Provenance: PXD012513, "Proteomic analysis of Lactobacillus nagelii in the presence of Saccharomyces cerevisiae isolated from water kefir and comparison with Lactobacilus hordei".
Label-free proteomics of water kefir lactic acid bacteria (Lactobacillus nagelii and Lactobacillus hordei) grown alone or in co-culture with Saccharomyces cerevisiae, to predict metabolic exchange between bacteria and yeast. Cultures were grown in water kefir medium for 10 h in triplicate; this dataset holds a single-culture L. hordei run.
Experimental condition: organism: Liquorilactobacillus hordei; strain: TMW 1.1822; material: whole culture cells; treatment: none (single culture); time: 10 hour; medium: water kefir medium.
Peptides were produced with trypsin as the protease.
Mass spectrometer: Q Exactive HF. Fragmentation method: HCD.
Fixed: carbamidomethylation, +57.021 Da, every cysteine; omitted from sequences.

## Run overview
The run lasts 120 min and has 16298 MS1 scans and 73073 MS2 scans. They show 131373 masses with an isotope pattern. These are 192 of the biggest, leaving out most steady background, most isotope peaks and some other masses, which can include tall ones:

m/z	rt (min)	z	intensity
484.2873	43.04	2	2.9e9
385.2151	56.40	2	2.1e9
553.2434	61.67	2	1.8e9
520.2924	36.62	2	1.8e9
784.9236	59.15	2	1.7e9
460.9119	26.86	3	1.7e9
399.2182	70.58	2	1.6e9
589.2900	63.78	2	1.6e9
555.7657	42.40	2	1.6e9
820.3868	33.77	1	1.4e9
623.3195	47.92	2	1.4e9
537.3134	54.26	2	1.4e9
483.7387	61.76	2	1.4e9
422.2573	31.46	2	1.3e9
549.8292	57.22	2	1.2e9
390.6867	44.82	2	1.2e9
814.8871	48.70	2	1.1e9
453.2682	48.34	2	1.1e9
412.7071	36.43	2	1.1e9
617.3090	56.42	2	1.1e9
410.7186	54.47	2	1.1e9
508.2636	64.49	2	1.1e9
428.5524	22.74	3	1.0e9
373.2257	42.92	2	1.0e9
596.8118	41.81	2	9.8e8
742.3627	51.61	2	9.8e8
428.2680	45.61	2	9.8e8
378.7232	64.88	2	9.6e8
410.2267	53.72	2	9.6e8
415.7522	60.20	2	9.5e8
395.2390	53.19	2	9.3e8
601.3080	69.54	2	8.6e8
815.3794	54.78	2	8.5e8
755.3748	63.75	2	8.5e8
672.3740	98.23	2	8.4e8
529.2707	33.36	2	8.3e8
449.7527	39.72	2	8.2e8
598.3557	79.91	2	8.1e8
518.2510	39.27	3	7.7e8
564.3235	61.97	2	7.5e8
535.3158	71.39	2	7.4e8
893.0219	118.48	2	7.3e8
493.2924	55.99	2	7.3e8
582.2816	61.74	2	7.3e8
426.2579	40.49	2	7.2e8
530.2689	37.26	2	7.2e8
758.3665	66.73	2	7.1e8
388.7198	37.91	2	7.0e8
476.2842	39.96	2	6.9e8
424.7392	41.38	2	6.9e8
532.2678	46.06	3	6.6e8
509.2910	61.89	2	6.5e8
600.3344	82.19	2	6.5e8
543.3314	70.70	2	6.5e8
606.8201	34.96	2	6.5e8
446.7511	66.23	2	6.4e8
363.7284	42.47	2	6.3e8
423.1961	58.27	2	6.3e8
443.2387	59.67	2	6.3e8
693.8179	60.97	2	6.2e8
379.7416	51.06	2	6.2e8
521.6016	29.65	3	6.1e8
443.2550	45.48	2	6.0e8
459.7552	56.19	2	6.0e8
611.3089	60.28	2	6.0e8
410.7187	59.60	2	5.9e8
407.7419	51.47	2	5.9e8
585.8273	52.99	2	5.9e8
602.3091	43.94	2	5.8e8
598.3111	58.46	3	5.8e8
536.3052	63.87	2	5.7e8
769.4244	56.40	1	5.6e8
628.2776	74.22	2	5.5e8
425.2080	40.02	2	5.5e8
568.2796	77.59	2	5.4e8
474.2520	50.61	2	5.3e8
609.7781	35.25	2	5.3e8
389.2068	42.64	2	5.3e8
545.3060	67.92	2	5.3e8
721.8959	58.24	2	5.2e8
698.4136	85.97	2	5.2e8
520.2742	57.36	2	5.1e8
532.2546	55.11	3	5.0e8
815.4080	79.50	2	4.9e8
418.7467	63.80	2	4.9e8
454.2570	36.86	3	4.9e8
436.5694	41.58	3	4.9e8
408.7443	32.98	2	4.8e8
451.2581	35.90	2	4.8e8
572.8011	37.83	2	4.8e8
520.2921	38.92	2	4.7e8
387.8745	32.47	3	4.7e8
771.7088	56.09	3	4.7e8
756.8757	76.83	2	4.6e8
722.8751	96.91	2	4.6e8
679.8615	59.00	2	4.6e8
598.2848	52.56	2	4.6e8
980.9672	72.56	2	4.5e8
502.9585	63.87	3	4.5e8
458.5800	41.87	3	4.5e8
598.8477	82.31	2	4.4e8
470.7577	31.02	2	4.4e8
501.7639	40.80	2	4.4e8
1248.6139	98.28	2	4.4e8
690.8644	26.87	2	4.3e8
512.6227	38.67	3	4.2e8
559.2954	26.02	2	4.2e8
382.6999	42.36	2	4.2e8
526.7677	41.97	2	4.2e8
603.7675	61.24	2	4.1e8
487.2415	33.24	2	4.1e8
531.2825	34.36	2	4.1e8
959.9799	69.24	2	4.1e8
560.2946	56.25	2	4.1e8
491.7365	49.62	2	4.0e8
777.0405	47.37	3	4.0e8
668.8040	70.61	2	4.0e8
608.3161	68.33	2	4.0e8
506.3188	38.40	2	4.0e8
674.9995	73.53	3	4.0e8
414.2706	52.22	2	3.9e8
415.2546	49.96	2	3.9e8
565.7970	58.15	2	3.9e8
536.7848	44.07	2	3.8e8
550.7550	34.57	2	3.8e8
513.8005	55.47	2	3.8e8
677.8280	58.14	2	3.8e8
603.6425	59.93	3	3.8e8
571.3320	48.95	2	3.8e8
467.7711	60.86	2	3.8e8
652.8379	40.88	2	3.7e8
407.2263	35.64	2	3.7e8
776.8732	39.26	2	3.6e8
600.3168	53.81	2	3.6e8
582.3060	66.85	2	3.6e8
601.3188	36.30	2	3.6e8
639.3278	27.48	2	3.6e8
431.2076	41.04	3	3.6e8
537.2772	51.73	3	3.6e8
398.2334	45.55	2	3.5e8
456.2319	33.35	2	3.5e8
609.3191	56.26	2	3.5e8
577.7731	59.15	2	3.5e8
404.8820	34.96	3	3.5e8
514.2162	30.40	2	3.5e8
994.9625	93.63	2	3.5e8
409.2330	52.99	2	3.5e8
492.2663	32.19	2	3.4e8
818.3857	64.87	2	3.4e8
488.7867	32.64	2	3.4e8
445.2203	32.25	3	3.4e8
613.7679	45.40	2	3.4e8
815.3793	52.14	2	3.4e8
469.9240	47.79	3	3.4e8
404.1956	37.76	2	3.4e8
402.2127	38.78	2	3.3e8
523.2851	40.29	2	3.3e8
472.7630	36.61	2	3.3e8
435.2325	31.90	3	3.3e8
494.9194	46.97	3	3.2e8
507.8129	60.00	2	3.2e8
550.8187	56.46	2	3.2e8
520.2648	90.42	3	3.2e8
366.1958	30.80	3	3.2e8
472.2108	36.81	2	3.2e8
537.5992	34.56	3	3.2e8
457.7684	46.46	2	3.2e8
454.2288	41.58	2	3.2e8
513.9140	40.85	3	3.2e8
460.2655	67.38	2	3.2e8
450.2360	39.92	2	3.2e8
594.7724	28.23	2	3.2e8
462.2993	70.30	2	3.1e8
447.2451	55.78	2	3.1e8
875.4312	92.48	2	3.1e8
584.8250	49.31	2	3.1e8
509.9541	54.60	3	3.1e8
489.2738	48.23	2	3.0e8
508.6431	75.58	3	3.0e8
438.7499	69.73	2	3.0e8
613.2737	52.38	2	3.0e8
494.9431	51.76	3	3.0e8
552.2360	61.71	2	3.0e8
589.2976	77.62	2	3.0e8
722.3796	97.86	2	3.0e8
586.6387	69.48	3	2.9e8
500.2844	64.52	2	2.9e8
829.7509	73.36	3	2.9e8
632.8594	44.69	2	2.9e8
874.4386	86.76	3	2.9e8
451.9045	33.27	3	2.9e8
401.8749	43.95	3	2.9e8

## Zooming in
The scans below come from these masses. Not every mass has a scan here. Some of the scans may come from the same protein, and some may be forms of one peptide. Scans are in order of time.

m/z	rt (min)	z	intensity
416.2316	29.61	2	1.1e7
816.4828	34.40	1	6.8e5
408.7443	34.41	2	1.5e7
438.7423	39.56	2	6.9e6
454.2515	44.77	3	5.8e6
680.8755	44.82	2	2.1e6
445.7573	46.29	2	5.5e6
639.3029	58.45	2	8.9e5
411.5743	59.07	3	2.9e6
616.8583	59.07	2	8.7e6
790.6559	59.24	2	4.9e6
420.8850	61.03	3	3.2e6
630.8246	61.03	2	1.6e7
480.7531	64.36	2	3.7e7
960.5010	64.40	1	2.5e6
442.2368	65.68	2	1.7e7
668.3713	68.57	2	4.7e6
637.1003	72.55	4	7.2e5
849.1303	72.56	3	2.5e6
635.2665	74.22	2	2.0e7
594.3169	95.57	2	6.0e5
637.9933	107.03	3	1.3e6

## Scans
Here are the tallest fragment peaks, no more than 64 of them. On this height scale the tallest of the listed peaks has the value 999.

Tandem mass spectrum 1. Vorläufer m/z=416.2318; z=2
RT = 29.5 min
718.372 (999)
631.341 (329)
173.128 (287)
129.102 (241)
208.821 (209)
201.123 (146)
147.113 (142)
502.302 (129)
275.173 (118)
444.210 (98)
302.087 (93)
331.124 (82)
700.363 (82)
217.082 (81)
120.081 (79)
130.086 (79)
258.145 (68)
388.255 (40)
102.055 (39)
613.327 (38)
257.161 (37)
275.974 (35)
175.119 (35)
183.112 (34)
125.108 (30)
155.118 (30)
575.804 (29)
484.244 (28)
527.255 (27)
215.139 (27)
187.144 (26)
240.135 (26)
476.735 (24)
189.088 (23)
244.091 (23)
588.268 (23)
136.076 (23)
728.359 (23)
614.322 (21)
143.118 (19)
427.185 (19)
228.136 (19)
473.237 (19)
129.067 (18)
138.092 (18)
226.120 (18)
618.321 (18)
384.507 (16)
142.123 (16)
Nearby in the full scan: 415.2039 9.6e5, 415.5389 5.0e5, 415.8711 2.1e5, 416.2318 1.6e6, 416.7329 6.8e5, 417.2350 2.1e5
Annotation:
102.055	immonium E
129.102	y1-H2O+
130.086	y1-NH3+
147.113	y1+
173.128	a2+
183.112	b2-H2O+
189.088	int SE-CO
201.123	b2+
217.082	int SE
228.136	int NL
244.091	int EN
257.161	y2-H2O+
258.145	y2-NH3+
275.173	y2+
331.124	int SEN
388.255	y3+
427.185	b4-NH3+
444.210	b4+
502.302	y4+
613.327	y5-H2O+
631.341	y5+
700.363	y6-H2O+
718.372	y6+
Shortlist:
* LSENLQK (confident)

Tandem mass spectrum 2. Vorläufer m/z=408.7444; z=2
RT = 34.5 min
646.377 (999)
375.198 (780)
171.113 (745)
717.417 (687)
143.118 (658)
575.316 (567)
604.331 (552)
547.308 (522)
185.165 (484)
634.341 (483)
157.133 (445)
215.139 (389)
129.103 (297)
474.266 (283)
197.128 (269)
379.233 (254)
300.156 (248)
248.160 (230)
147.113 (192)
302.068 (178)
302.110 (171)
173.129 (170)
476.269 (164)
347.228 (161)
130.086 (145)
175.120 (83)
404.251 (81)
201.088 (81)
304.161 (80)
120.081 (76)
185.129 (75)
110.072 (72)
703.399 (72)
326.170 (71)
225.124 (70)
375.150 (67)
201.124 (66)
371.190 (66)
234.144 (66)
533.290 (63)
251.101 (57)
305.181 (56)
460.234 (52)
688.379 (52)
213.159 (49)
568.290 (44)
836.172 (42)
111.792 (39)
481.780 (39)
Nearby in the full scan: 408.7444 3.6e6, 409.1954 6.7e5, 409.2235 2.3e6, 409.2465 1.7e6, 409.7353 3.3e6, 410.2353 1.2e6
Annotation:
129.103	y1-H2O+
130.086	y1-NH3+
143.118	a2+
147.113	y1+
171.113	b2+
248.160	y2+
300.156	int VAE
347.228	y3+
371.190	int AVAE
476.269	y4+
547.308	y5+
646.377	y6+
717.417	y7+
Shortlist:
* VAVAEVTK (confident)

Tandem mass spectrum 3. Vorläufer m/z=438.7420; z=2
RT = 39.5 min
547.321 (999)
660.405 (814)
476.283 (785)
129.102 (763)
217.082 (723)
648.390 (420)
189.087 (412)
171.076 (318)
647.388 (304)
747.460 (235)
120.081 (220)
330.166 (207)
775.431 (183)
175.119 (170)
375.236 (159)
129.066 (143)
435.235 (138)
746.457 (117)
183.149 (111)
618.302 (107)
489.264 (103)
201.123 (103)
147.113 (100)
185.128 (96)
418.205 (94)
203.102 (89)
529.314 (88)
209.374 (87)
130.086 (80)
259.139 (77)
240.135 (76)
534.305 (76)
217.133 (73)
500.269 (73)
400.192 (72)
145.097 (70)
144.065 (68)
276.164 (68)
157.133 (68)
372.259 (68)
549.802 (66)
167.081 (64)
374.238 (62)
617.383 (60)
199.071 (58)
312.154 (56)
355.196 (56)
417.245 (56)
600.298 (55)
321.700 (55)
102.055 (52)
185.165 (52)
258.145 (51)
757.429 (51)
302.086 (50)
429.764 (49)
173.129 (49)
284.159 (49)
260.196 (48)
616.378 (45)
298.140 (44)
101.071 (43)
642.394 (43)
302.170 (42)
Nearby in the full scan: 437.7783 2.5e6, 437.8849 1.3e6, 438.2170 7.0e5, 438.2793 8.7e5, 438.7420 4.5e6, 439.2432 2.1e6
Annotation:
157.133	int LA-CO
173.129	int TV-CO
175.119	y1+
185.128	int LA
189.087	a2+
199.071	b2-H2O+
201.123	int TV
217.082	b2+
259.139	y2-NH3+
276.164	y2+
302.170	a3+
312.154	b3-H2O+
321.700	y6-H2O++
330.166	b3+
375.236	y3+
476.283	y4+
529.314	y5-H2O+
547.321	y5+
642.394	y6-H2O+
660.405	y6+
775.431	y7+
Shortlist:
* TDLATVTR (confident)

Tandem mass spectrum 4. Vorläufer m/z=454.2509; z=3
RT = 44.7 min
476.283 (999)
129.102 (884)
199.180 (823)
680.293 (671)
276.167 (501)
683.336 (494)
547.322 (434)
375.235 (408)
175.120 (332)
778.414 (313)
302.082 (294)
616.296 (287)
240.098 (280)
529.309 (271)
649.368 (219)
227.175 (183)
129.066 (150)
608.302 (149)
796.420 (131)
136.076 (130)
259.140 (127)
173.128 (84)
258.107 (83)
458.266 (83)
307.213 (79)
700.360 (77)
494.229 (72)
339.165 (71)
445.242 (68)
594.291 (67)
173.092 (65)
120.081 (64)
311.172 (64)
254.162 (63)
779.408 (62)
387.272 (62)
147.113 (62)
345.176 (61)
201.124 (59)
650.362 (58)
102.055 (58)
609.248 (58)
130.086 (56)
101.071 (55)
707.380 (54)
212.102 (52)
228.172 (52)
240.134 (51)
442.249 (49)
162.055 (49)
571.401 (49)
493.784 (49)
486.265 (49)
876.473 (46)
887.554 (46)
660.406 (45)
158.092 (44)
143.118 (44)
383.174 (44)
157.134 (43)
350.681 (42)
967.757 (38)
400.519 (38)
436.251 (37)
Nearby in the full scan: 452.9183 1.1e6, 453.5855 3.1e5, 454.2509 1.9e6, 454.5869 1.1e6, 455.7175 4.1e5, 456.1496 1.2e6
Against scan 3, this peptide measures about 484.26 Da heavier. Shared peaks include scan 3's y1+, y2+, y3+, y4+, y5+ and y6+.
Annotation:
101.071	immonium Q
102.055	a1+
158.092	y1-NH3+
173.092	int AT
173.128	int TV-CO
175.120	y1+
201.124	int TV
228.172	int VK
240.098	b2-H2O+
258.107	b2+
259.140	y2-NH3+
276.167	y2+
339.165	b3-H2O+
345.176	int KTD
375.235	y3+
476.283	y4+
493.784	y9-H2O++
529.309	y5-H2O+
547.322	y5+
660.406	y6+
683.336	b6-H2O+
796.420	b7-H2O+
876.473	y8+
Shortlist:
* EQVKTDLATVTR (confident)

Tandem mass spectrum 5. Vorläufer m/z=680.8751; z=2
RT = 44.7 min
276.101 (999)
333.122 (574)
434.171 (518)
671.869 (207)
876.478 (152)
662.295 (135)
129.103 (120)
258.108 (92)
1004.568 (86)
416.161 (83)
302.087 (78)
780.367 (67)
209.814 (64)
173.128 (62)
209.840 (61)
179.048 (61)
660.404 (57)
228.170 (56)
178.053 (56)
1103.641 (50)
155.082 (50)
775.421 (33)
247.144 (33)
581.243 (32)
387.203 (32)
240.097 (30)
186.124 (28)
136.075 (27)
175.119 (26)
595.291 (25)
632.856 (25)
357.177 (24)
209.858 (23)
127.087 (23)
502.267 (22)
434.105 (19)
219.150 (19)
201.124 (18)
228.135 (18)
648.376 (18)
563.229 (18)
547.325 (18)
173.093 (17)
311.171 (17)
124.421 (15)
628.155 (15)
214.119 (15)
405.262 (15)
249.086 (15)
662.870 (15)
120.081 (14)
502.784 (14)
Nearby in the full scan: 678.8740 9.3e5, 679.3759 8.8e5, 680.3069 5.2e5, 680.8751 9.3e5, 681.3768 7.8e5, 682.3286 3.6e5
Same neutral mass as scan 4, in a different charge state and at about the same time. Recurring here: scan 4's b2+, y1+, y5+, y6+ and y8+.
Annotation:
175.119	y1+
240.097	b2-H2O+
258.108	b2+
357.177	b3+
502.784	y9++
547.325	y5+
660.404	y6+
671.869	precursor-H2O++
775.421	y7+
876.478	y8+
1004.568	y9+
1103.641	y10+
Shortlist:
* EQVKTDLATVTR (confident)

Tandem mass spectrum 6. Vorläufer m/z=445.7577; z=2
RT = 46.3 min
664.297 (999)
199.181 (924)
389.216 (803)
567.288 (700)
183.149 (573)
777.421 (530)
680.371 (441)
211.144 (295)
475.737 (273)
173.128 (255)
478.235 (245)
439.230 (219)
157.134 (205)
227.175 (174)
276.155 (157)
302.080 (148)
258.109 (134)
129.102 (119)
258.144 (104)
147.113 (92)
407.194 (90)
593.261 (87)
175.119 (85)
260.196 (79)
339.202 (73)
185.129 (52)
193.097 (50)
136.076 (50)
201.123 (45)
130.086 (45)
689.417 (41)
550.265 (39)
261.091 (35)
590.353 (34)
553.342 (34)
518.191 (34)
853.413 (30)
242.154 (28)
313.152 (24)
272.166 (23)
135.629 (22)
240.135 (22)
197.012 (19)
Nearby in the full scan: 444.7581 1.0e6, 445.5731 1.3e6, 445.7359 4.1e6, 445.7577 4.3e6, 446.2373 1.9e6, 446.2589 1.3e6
Annotation:
136.076	immonium Y
175.119	y1+
183.149	a2+
211.144	b2+
339.202	int PIQ
389.216	y6++
439.230	y3+
550.265	y4-NH3+
567.288	y4+
680.371	y5+
777.421	y6+
Shortlist:
* IPIQYTR (confident)
Probably co-isolated: LIADAMEK/2 at m/z 445.74, with y1+ 147.113, b2+ 227.175, y2+ 276.155, y3+ 407.194, y4+ 478.235, y5+ 593.261, y6+ 664.297

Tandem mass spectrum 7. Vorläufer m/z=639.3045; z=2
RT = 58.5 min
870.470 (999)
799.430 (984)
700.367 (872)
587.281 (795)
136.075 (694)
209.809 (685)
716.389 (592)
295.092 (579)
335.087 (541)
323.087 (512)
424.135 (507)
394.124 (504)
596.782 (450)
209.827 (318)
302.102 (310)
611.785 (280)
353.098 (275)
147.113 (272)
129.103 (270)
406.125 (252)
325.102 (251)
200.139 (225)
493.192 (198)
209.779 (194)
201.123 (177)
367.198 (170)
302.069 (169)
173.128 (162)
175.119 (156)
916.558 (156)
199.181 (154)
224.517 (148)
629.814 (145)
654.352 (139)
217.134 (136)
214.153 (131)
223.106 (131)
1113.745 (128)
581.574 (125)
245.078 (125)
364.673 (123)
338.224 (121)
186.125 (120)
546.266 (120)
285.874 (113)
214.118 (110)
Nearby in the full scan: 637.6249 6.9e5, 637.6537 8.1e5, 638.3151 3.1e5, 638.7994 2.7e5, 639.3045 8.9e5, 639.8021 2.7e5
Annotation: no assignments
Shortlist: no reliable match

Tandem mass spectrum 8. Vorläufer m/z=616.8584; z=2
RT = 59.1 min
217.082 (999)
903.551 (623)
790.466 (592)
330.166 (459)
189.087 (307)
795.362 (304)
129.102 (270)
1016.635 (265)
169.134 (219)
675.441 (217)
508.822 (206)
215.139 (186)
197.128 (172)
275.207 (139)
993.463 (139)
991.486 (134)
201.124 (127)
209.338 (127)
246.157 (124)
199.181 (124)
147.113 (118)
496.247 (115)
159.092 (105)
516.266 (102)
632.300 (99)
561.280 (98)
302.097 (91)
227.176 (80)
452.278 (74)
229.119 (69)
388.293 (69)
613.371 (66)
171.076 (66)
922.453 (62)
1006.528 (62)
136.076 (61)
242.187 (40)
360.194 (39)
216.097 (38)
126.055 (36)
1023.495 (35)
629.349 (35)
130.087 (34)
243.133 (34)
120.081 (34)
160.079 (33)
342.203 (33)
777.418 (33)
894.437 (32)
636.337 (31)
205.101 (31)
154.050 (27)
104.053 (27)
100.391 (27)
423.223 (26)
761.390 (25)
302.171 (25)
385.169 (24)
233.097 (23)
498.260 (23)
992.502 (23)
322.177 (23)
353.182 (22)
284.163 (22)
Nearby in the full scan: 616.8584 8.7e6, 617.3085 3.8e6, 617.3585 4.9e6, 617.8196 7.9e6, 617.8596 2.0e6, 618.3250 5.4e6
Annotation:
129.102	y1-H2O+
130.087	y1-NH3+
147.113	y1+
189.087	a2+
199.181	int II-CO
201.124	int SL
217.082	b2+
227.176	int II
229.119	int ID
242.187	int IK
275.207	y2+
302.171	a3+
330.166	b3+
342.203	int IID
388.293	y3+
452.278	y8++
508.822	y9++
675.441	y6+
790.466	y7+
903.551	y8+
1016.635	y9+
Shortlist:
* SEIIDSSLIKK (confident)
Probably co-isolated: EIPVYAEADAR/2 at m/z 617.31, with b2+ 243.133, y2+ 246.157, y6+ 632.300, y7+ 795.362, y8+ 894.437, y9+ 991.486

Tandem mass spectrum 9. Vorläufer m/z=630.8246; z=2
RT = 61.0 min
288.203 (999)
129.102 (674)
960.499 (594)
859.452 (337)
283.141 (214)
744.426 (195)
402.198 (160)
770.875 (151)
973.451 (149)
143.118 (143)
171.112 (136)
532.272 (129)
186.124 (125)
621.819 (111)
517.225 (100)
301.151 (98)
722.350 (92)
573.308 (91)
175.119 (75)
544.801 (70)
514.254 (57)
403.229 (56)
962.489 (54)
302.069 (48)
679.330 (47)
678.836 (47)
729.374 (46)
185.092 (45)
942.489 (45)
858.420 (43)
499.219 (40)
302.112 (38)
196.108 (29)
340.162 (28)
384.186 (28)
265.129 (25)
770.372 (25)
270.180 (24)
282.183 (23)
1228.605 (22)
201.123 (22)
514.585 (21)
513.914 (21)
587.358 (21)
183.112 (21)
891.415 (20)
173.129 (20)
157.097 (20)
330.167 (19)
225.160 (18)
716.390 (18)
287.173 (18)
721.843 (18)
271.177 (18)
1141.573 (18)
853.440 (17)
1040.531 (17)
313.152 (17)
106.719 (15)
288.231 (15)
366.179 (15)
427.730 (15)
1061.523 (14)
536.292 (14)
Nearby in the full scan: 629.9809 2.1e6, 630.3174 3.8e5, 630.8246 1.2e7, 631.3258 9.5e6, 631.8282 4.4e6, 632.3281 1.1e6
Annotation:
175.119	y1+
186.124	int GK
271.177	y2-NH3+
283.141	b3-H2O+
287.173	int GKT
288.203	y2+
301.151	b3+
330.167	int TDL
384.186	b4-H2O+
402.198	b4+
403.229	y3+
499.219	b5-H2O+
517.225	b5+
532.272	y4+
536.292	y9-NH3++
544.801	y9++
573.308	y10++
621.819	precursor-H2O++
729.374	b7+
744.426	y6+
858.420	b8+
859.452	y7+
942.489	y8-H2O+
960.499	y8+
973.451	b9+
Shortlist:
* DGKTDLVEDLR (confident)

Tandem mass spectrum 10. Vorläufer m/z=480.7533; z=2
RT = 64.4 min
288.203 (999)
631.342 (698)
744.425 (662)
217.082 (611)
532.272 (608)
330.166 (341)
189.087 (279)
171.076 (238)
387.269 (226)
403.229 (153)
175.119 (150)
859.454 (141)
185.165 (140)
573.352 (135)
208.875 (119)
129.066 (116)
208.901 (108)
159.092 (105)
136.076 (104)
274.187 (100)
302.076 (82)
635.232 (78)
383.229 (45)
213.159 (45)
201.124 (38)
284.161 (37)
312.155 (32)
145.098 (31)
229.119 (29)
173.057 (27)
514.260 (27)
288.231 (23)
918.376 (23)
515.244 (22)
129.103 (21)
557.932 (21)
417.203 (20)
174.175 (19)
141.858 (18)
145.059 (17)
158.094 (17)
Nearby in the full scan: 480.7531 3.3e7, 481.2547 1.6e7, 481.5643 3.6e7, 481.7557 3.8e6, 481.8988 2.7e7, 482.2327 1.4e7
Relative to scan 9, the neutral mass is about 300.14 Da lighter. Recurring here: that scan's y1+, y2+, y3+, y4+, y6+ and y7+. Shifted by that mass: that scan's b5+ to 217.082 (b2+ here).
Annotation:
158.094	y1-NH3+
175.119	y1+
185.165	int LV-CO
189.087	a2+
201.124	int DL-CO
213.159	int LV
217.082	b2+
229.119	int DL
288.203	y2+
312.155	b3-H2O+
330.166	b3+
403.229	y3+
514.260	y4-H2O+
515.244	y4-NH3+
532.272	y4+
631.342	y5+
744.425	y6+
859.454	y7+
Shortlist:
* TDLVEDLR (confident)

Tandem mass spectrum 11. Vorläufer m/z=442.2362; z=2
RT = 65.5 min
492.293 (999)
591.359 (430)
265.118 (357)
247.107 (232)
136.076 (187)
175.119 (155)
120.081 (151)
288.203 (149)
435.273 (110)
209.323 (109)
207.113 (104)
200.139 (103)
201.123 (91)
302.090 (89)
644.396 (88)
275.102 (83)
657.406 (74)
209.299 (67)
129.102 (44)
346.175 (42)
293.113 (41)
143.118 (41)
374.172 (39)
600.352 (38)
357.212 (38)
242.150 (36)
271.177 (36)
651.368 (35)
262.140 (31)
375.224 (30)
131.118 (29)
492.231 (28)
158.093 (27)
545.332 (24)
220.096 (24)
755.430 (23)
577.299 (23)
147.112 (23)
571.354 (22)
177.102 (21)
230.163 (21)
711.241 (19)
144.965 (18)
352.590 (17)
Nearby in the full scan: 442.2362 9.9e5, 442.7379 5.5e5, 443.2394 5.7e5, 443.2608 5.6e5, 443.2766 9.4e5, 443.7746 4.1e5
Annotation:
120.081	immonium F
136.076	immonium Y
158.093	y1-NH3+
175.119	y1+
265.118	a2+
271.177	y2-NH3+
275.102	b2-H2O+
288.203	y2+
293.113	b2+
374.172	b3-H2O+
435.273	y3+
492.293	y4+
591.359	y5+
Shortlist:
* EYVGFIR (confident)

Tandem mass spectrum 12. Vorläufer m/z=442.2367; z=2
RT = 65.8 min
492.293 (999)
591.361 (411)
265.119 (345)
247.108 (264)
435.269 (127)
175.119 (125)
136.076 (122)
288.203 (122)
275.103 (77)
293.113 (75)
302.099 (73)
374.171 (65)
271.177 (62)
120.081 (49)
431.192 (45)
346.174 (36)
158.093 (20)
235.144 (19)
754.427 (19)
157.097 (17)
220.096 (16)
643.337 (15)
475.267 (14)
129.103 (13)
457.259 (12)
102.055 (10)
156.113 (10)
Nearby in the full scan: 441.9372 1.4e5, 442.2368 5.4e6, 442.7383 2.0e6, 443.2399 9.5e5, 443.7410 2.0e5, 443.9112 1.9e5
Same precursor as scan 11 and at about the same time. Recurring here: scan 11's b2+, y1+, y2+, y3+, y4+ and y5+.
Annotation:
102.055	a1+
120.081	immonium F
129.103	int VG-CO
136.076	immonium Y
157.097	int VG
158.093	y1-NH3+
175.119	y1+
265.119	a2+
271.177	y2-NH3+
275.103	b2-H2O+
288.203	y2+
293.113	b2+
374.171	b3-H2O+
431.192	b4-H2O+
435.269	y3+
475.267	y4-NH3+
492.293	y4+
591.361	y5+
754.427	y6+
Shortlist:
* EYVGFIR (confident)

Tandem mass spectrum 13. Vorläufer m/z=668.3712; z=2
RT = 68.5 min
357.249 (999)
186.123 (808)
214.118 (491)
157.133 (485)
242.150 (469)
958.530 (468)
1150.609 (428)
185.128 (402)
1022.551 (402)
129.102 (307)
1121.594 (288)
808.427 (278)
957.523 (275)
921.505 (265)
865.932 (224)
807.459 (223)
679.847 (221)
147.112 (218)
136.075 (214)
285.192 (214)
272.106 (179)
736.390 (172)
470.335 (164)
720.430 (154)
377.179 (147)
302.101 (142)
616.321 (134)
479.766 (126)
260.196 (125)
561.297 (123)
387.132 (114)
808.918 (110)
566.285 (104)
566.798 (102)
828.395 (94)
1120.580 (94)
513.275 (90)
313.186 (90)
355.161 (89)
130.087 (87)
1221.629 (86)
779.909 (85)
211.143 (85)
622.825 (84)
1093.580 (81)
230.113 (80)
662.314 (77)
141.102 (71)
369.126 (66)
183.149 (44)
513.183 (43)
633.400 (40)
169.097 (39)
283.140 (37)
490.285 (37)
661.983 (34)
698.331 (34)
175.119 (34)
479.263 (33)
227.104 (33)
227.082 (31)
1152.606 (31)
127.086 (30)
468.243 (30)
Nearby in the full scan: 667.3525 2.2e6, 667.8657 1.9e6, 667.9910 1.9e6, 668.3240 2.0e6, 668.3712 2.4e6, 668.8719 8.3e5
Annotation:
129.102	y1-H2O+
130.087	y1-NH3+
136.075	immonium Y
147.112	y1+
157.133	a2+
183.149	int LP-CO
185.128	b2+
211.143	int LP
230.113	int GAT
242.150	b3+
260.196	y2+
285.192	a4+
313.186	b4+
357.249	y3+
470.335	y4+
566.798	y11-H2O++
633.400	y5+
720.430	y6+
807.459	y7+
921.505	y8+
1022.551	y9+
1093.580	y10+
1150.609	y11+
Shortlist:
* LAGATNSSYLPLK via the M+1 peak (confident)

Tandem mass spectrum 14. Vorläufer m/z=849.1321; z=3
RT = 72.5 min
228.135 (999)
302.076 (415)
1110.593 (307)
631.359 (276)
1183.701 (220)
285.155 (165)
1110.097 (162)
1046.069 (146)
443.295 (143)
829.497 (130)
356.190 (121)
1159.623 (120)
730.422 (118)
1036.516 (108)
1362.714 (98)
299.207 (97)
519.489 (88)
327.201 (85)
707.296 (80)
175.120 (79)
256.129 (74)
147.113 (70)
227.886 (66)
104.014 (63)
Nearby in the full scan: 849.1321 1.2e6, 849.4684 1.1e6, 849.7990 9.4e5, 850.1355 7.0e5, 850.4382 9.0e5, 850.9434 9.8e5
Annotation:
147.113	y1+
228.135	b3+
256.129	int PGT
285.155	int VGAG
299.207	a4+
327.201	b4+
443.295	y4+
631.359	y6+
730.422	y7+
829.497	y8+
1046.069	y21++
1110.097	y23++
1110.593	y23++ isotope
1159.623	y24++
1183.701	y12+
1362.714	b15+
Shortlist:
* GAVVGAGAVVTHDVEPGTVVVGMPAKK (fairly confident)

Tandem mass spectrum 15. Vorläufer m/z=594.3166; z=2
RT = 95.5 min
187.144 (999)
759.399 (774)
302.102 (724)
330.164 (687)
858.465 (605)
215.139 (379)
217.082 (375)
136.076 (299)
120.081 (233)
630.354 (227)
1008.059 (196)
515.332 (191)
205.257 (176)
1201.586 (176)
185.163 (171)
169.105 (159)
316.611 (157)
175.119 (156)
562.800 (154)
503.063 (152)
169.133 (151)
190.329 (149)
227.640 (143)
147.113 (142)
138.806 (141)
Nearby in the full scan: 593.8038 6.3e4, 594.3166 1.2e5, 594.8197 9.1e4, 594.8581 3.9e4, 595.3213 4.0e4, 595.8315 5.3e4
Compared with scan 10, the neutral mass is about 227.13 Da heavier. The peaks in common include that scan's b2+ and b3+. Moved by the same mass: that scan's y2+ to 515.332 (y4+ here), y3+ to 630.354 (y5+ here), y4+ to 759.399 (y6+ here), y5+ to 858.465 (y7+ here).
Annotation:
217.082	b2+
330.164	b3+
515.332	y4+
630.354	y5+
759.399	y6+
858.465	y7+
Shortlist:
* TDLVEDLRNI (confident)

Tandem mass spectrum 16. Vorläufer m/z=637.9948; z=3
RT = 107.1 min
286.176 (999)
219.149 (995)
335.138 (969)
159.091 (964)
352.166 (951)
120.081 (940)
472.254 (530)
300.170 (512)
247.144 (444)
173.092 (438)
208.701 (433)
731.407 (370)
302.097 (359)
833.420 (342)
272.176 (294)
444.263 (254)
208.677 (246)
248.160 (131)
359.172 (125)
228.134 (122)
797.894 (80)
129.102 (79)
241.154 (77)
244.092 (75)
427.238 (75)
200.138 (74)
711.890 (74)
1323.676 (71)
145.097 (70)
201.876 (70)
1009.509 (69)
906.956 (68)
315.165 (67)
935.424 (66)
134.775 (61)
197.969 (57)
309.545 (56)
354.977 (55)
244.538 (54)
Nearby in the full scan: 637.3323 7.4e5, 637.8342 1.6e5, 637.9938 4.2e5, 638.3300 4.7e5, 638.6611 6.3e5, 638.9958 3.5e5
Annotation:
120.081	immonium F
129.102	y1-H2O+
159.091	immonium W
219.149	a2+
244.092	int AGD
247.144	b2+
248.160	y2+
300.170	b3-H2O+
315.165	int ADK
731.407	y6+
797.894	y14++
833.420	y15++
906.956	y16++
1009.509	y8+
1323.676	y11+
Shortlist:
* VFAGDVADKFMPSWLTK (fairly confident)

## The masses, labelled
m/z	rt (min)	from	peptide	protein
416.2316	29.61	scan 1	LSENLQK	secY
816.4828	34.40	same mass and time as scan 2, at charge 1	VAVAEVTK	Uncharacterized protein (A0A3Q8C8H9)
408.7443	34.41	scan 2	VAVAEVTK	Uncharacterized protein (A0A3Q8C8H9)
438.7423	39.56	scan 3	TDLATVTR	Uncharacterized protein (A0A3Q8C8H9)
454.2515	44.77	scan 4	EQVKTDLATVTR	Uncharacterized protein (A0A3Q8C8H9)
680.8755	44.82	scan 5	EQVKTDLATVTR	Uncharacterized protein (A0A3Q8C8H9)
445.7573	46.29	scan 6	IPIQYTR	secY
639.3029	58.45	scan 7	unlabelled	-
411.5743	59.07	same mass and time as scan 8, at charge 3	SEIIDSSLIKK	Uncharacterized protein (A0A3Q8C8H9)
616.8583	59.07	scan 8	SEIIDSSLIKK	Uncharacterized protein (A0A3Q8C8H9)
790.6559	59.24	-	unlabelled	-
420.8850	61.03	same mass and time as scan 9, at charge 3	DGKTDLVEDLR	dapH
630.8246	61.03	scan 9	DGKTDLVEDLR	dapH
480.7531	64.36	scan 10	TDLVEDLR	dapH
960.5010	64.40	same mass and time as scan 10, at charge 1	TDLVEDLR	dapH
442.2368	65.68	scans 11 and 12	EYVGFIR	secY
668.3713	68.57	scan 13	LAGATNSSYLPLK via the M+1 peak	secY
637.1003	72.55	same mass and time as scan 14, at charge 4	GAVVGAGAVVTHDVEPGTVVVGMPAKK	dapH
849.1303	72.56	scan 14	GAVVGAGAVVTHDVEPGTVVVGMPAKK	dapH
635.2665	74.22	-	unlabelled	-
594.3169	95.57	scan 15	TDLVEDLRNI	dapH
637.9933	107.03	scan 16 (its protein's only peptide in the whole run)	VFAGDVADKFMPSWLTK	Amino acid permease (A0A3S6QQK5) (rests on one peptide)

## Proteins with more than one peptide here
- Scans 1, 6, 11, 12 and 13: 4 peptides of Protein translocase subunit SecY (secY, A0A3Q8CB28, Liquorilactobacillus hordei). These scans cover residues 242-248, 250-262, 337-343 and 425-431 of its 431 residues.
- Scans 2, 3, 4, 5 and 8: 4 peptides of Uncharacterized protein (BSQ49_01345, A0A3Q8C8H9, Liquorilactobacillus hordei). These scans cover residues 54-61, 97-108 and 115-125 of its 291 residues.
- Scans 9, 10, 14 and 15: 4 peptides of 2,3,4,5-tetrahydropyridine-2,6-dicarboxylate N-acetyltransferase (dapH, A0A3Q8CT70, Liquorilactobacillus hordei). These scans cover residues 189-215 and 224-236 of its 236 residues.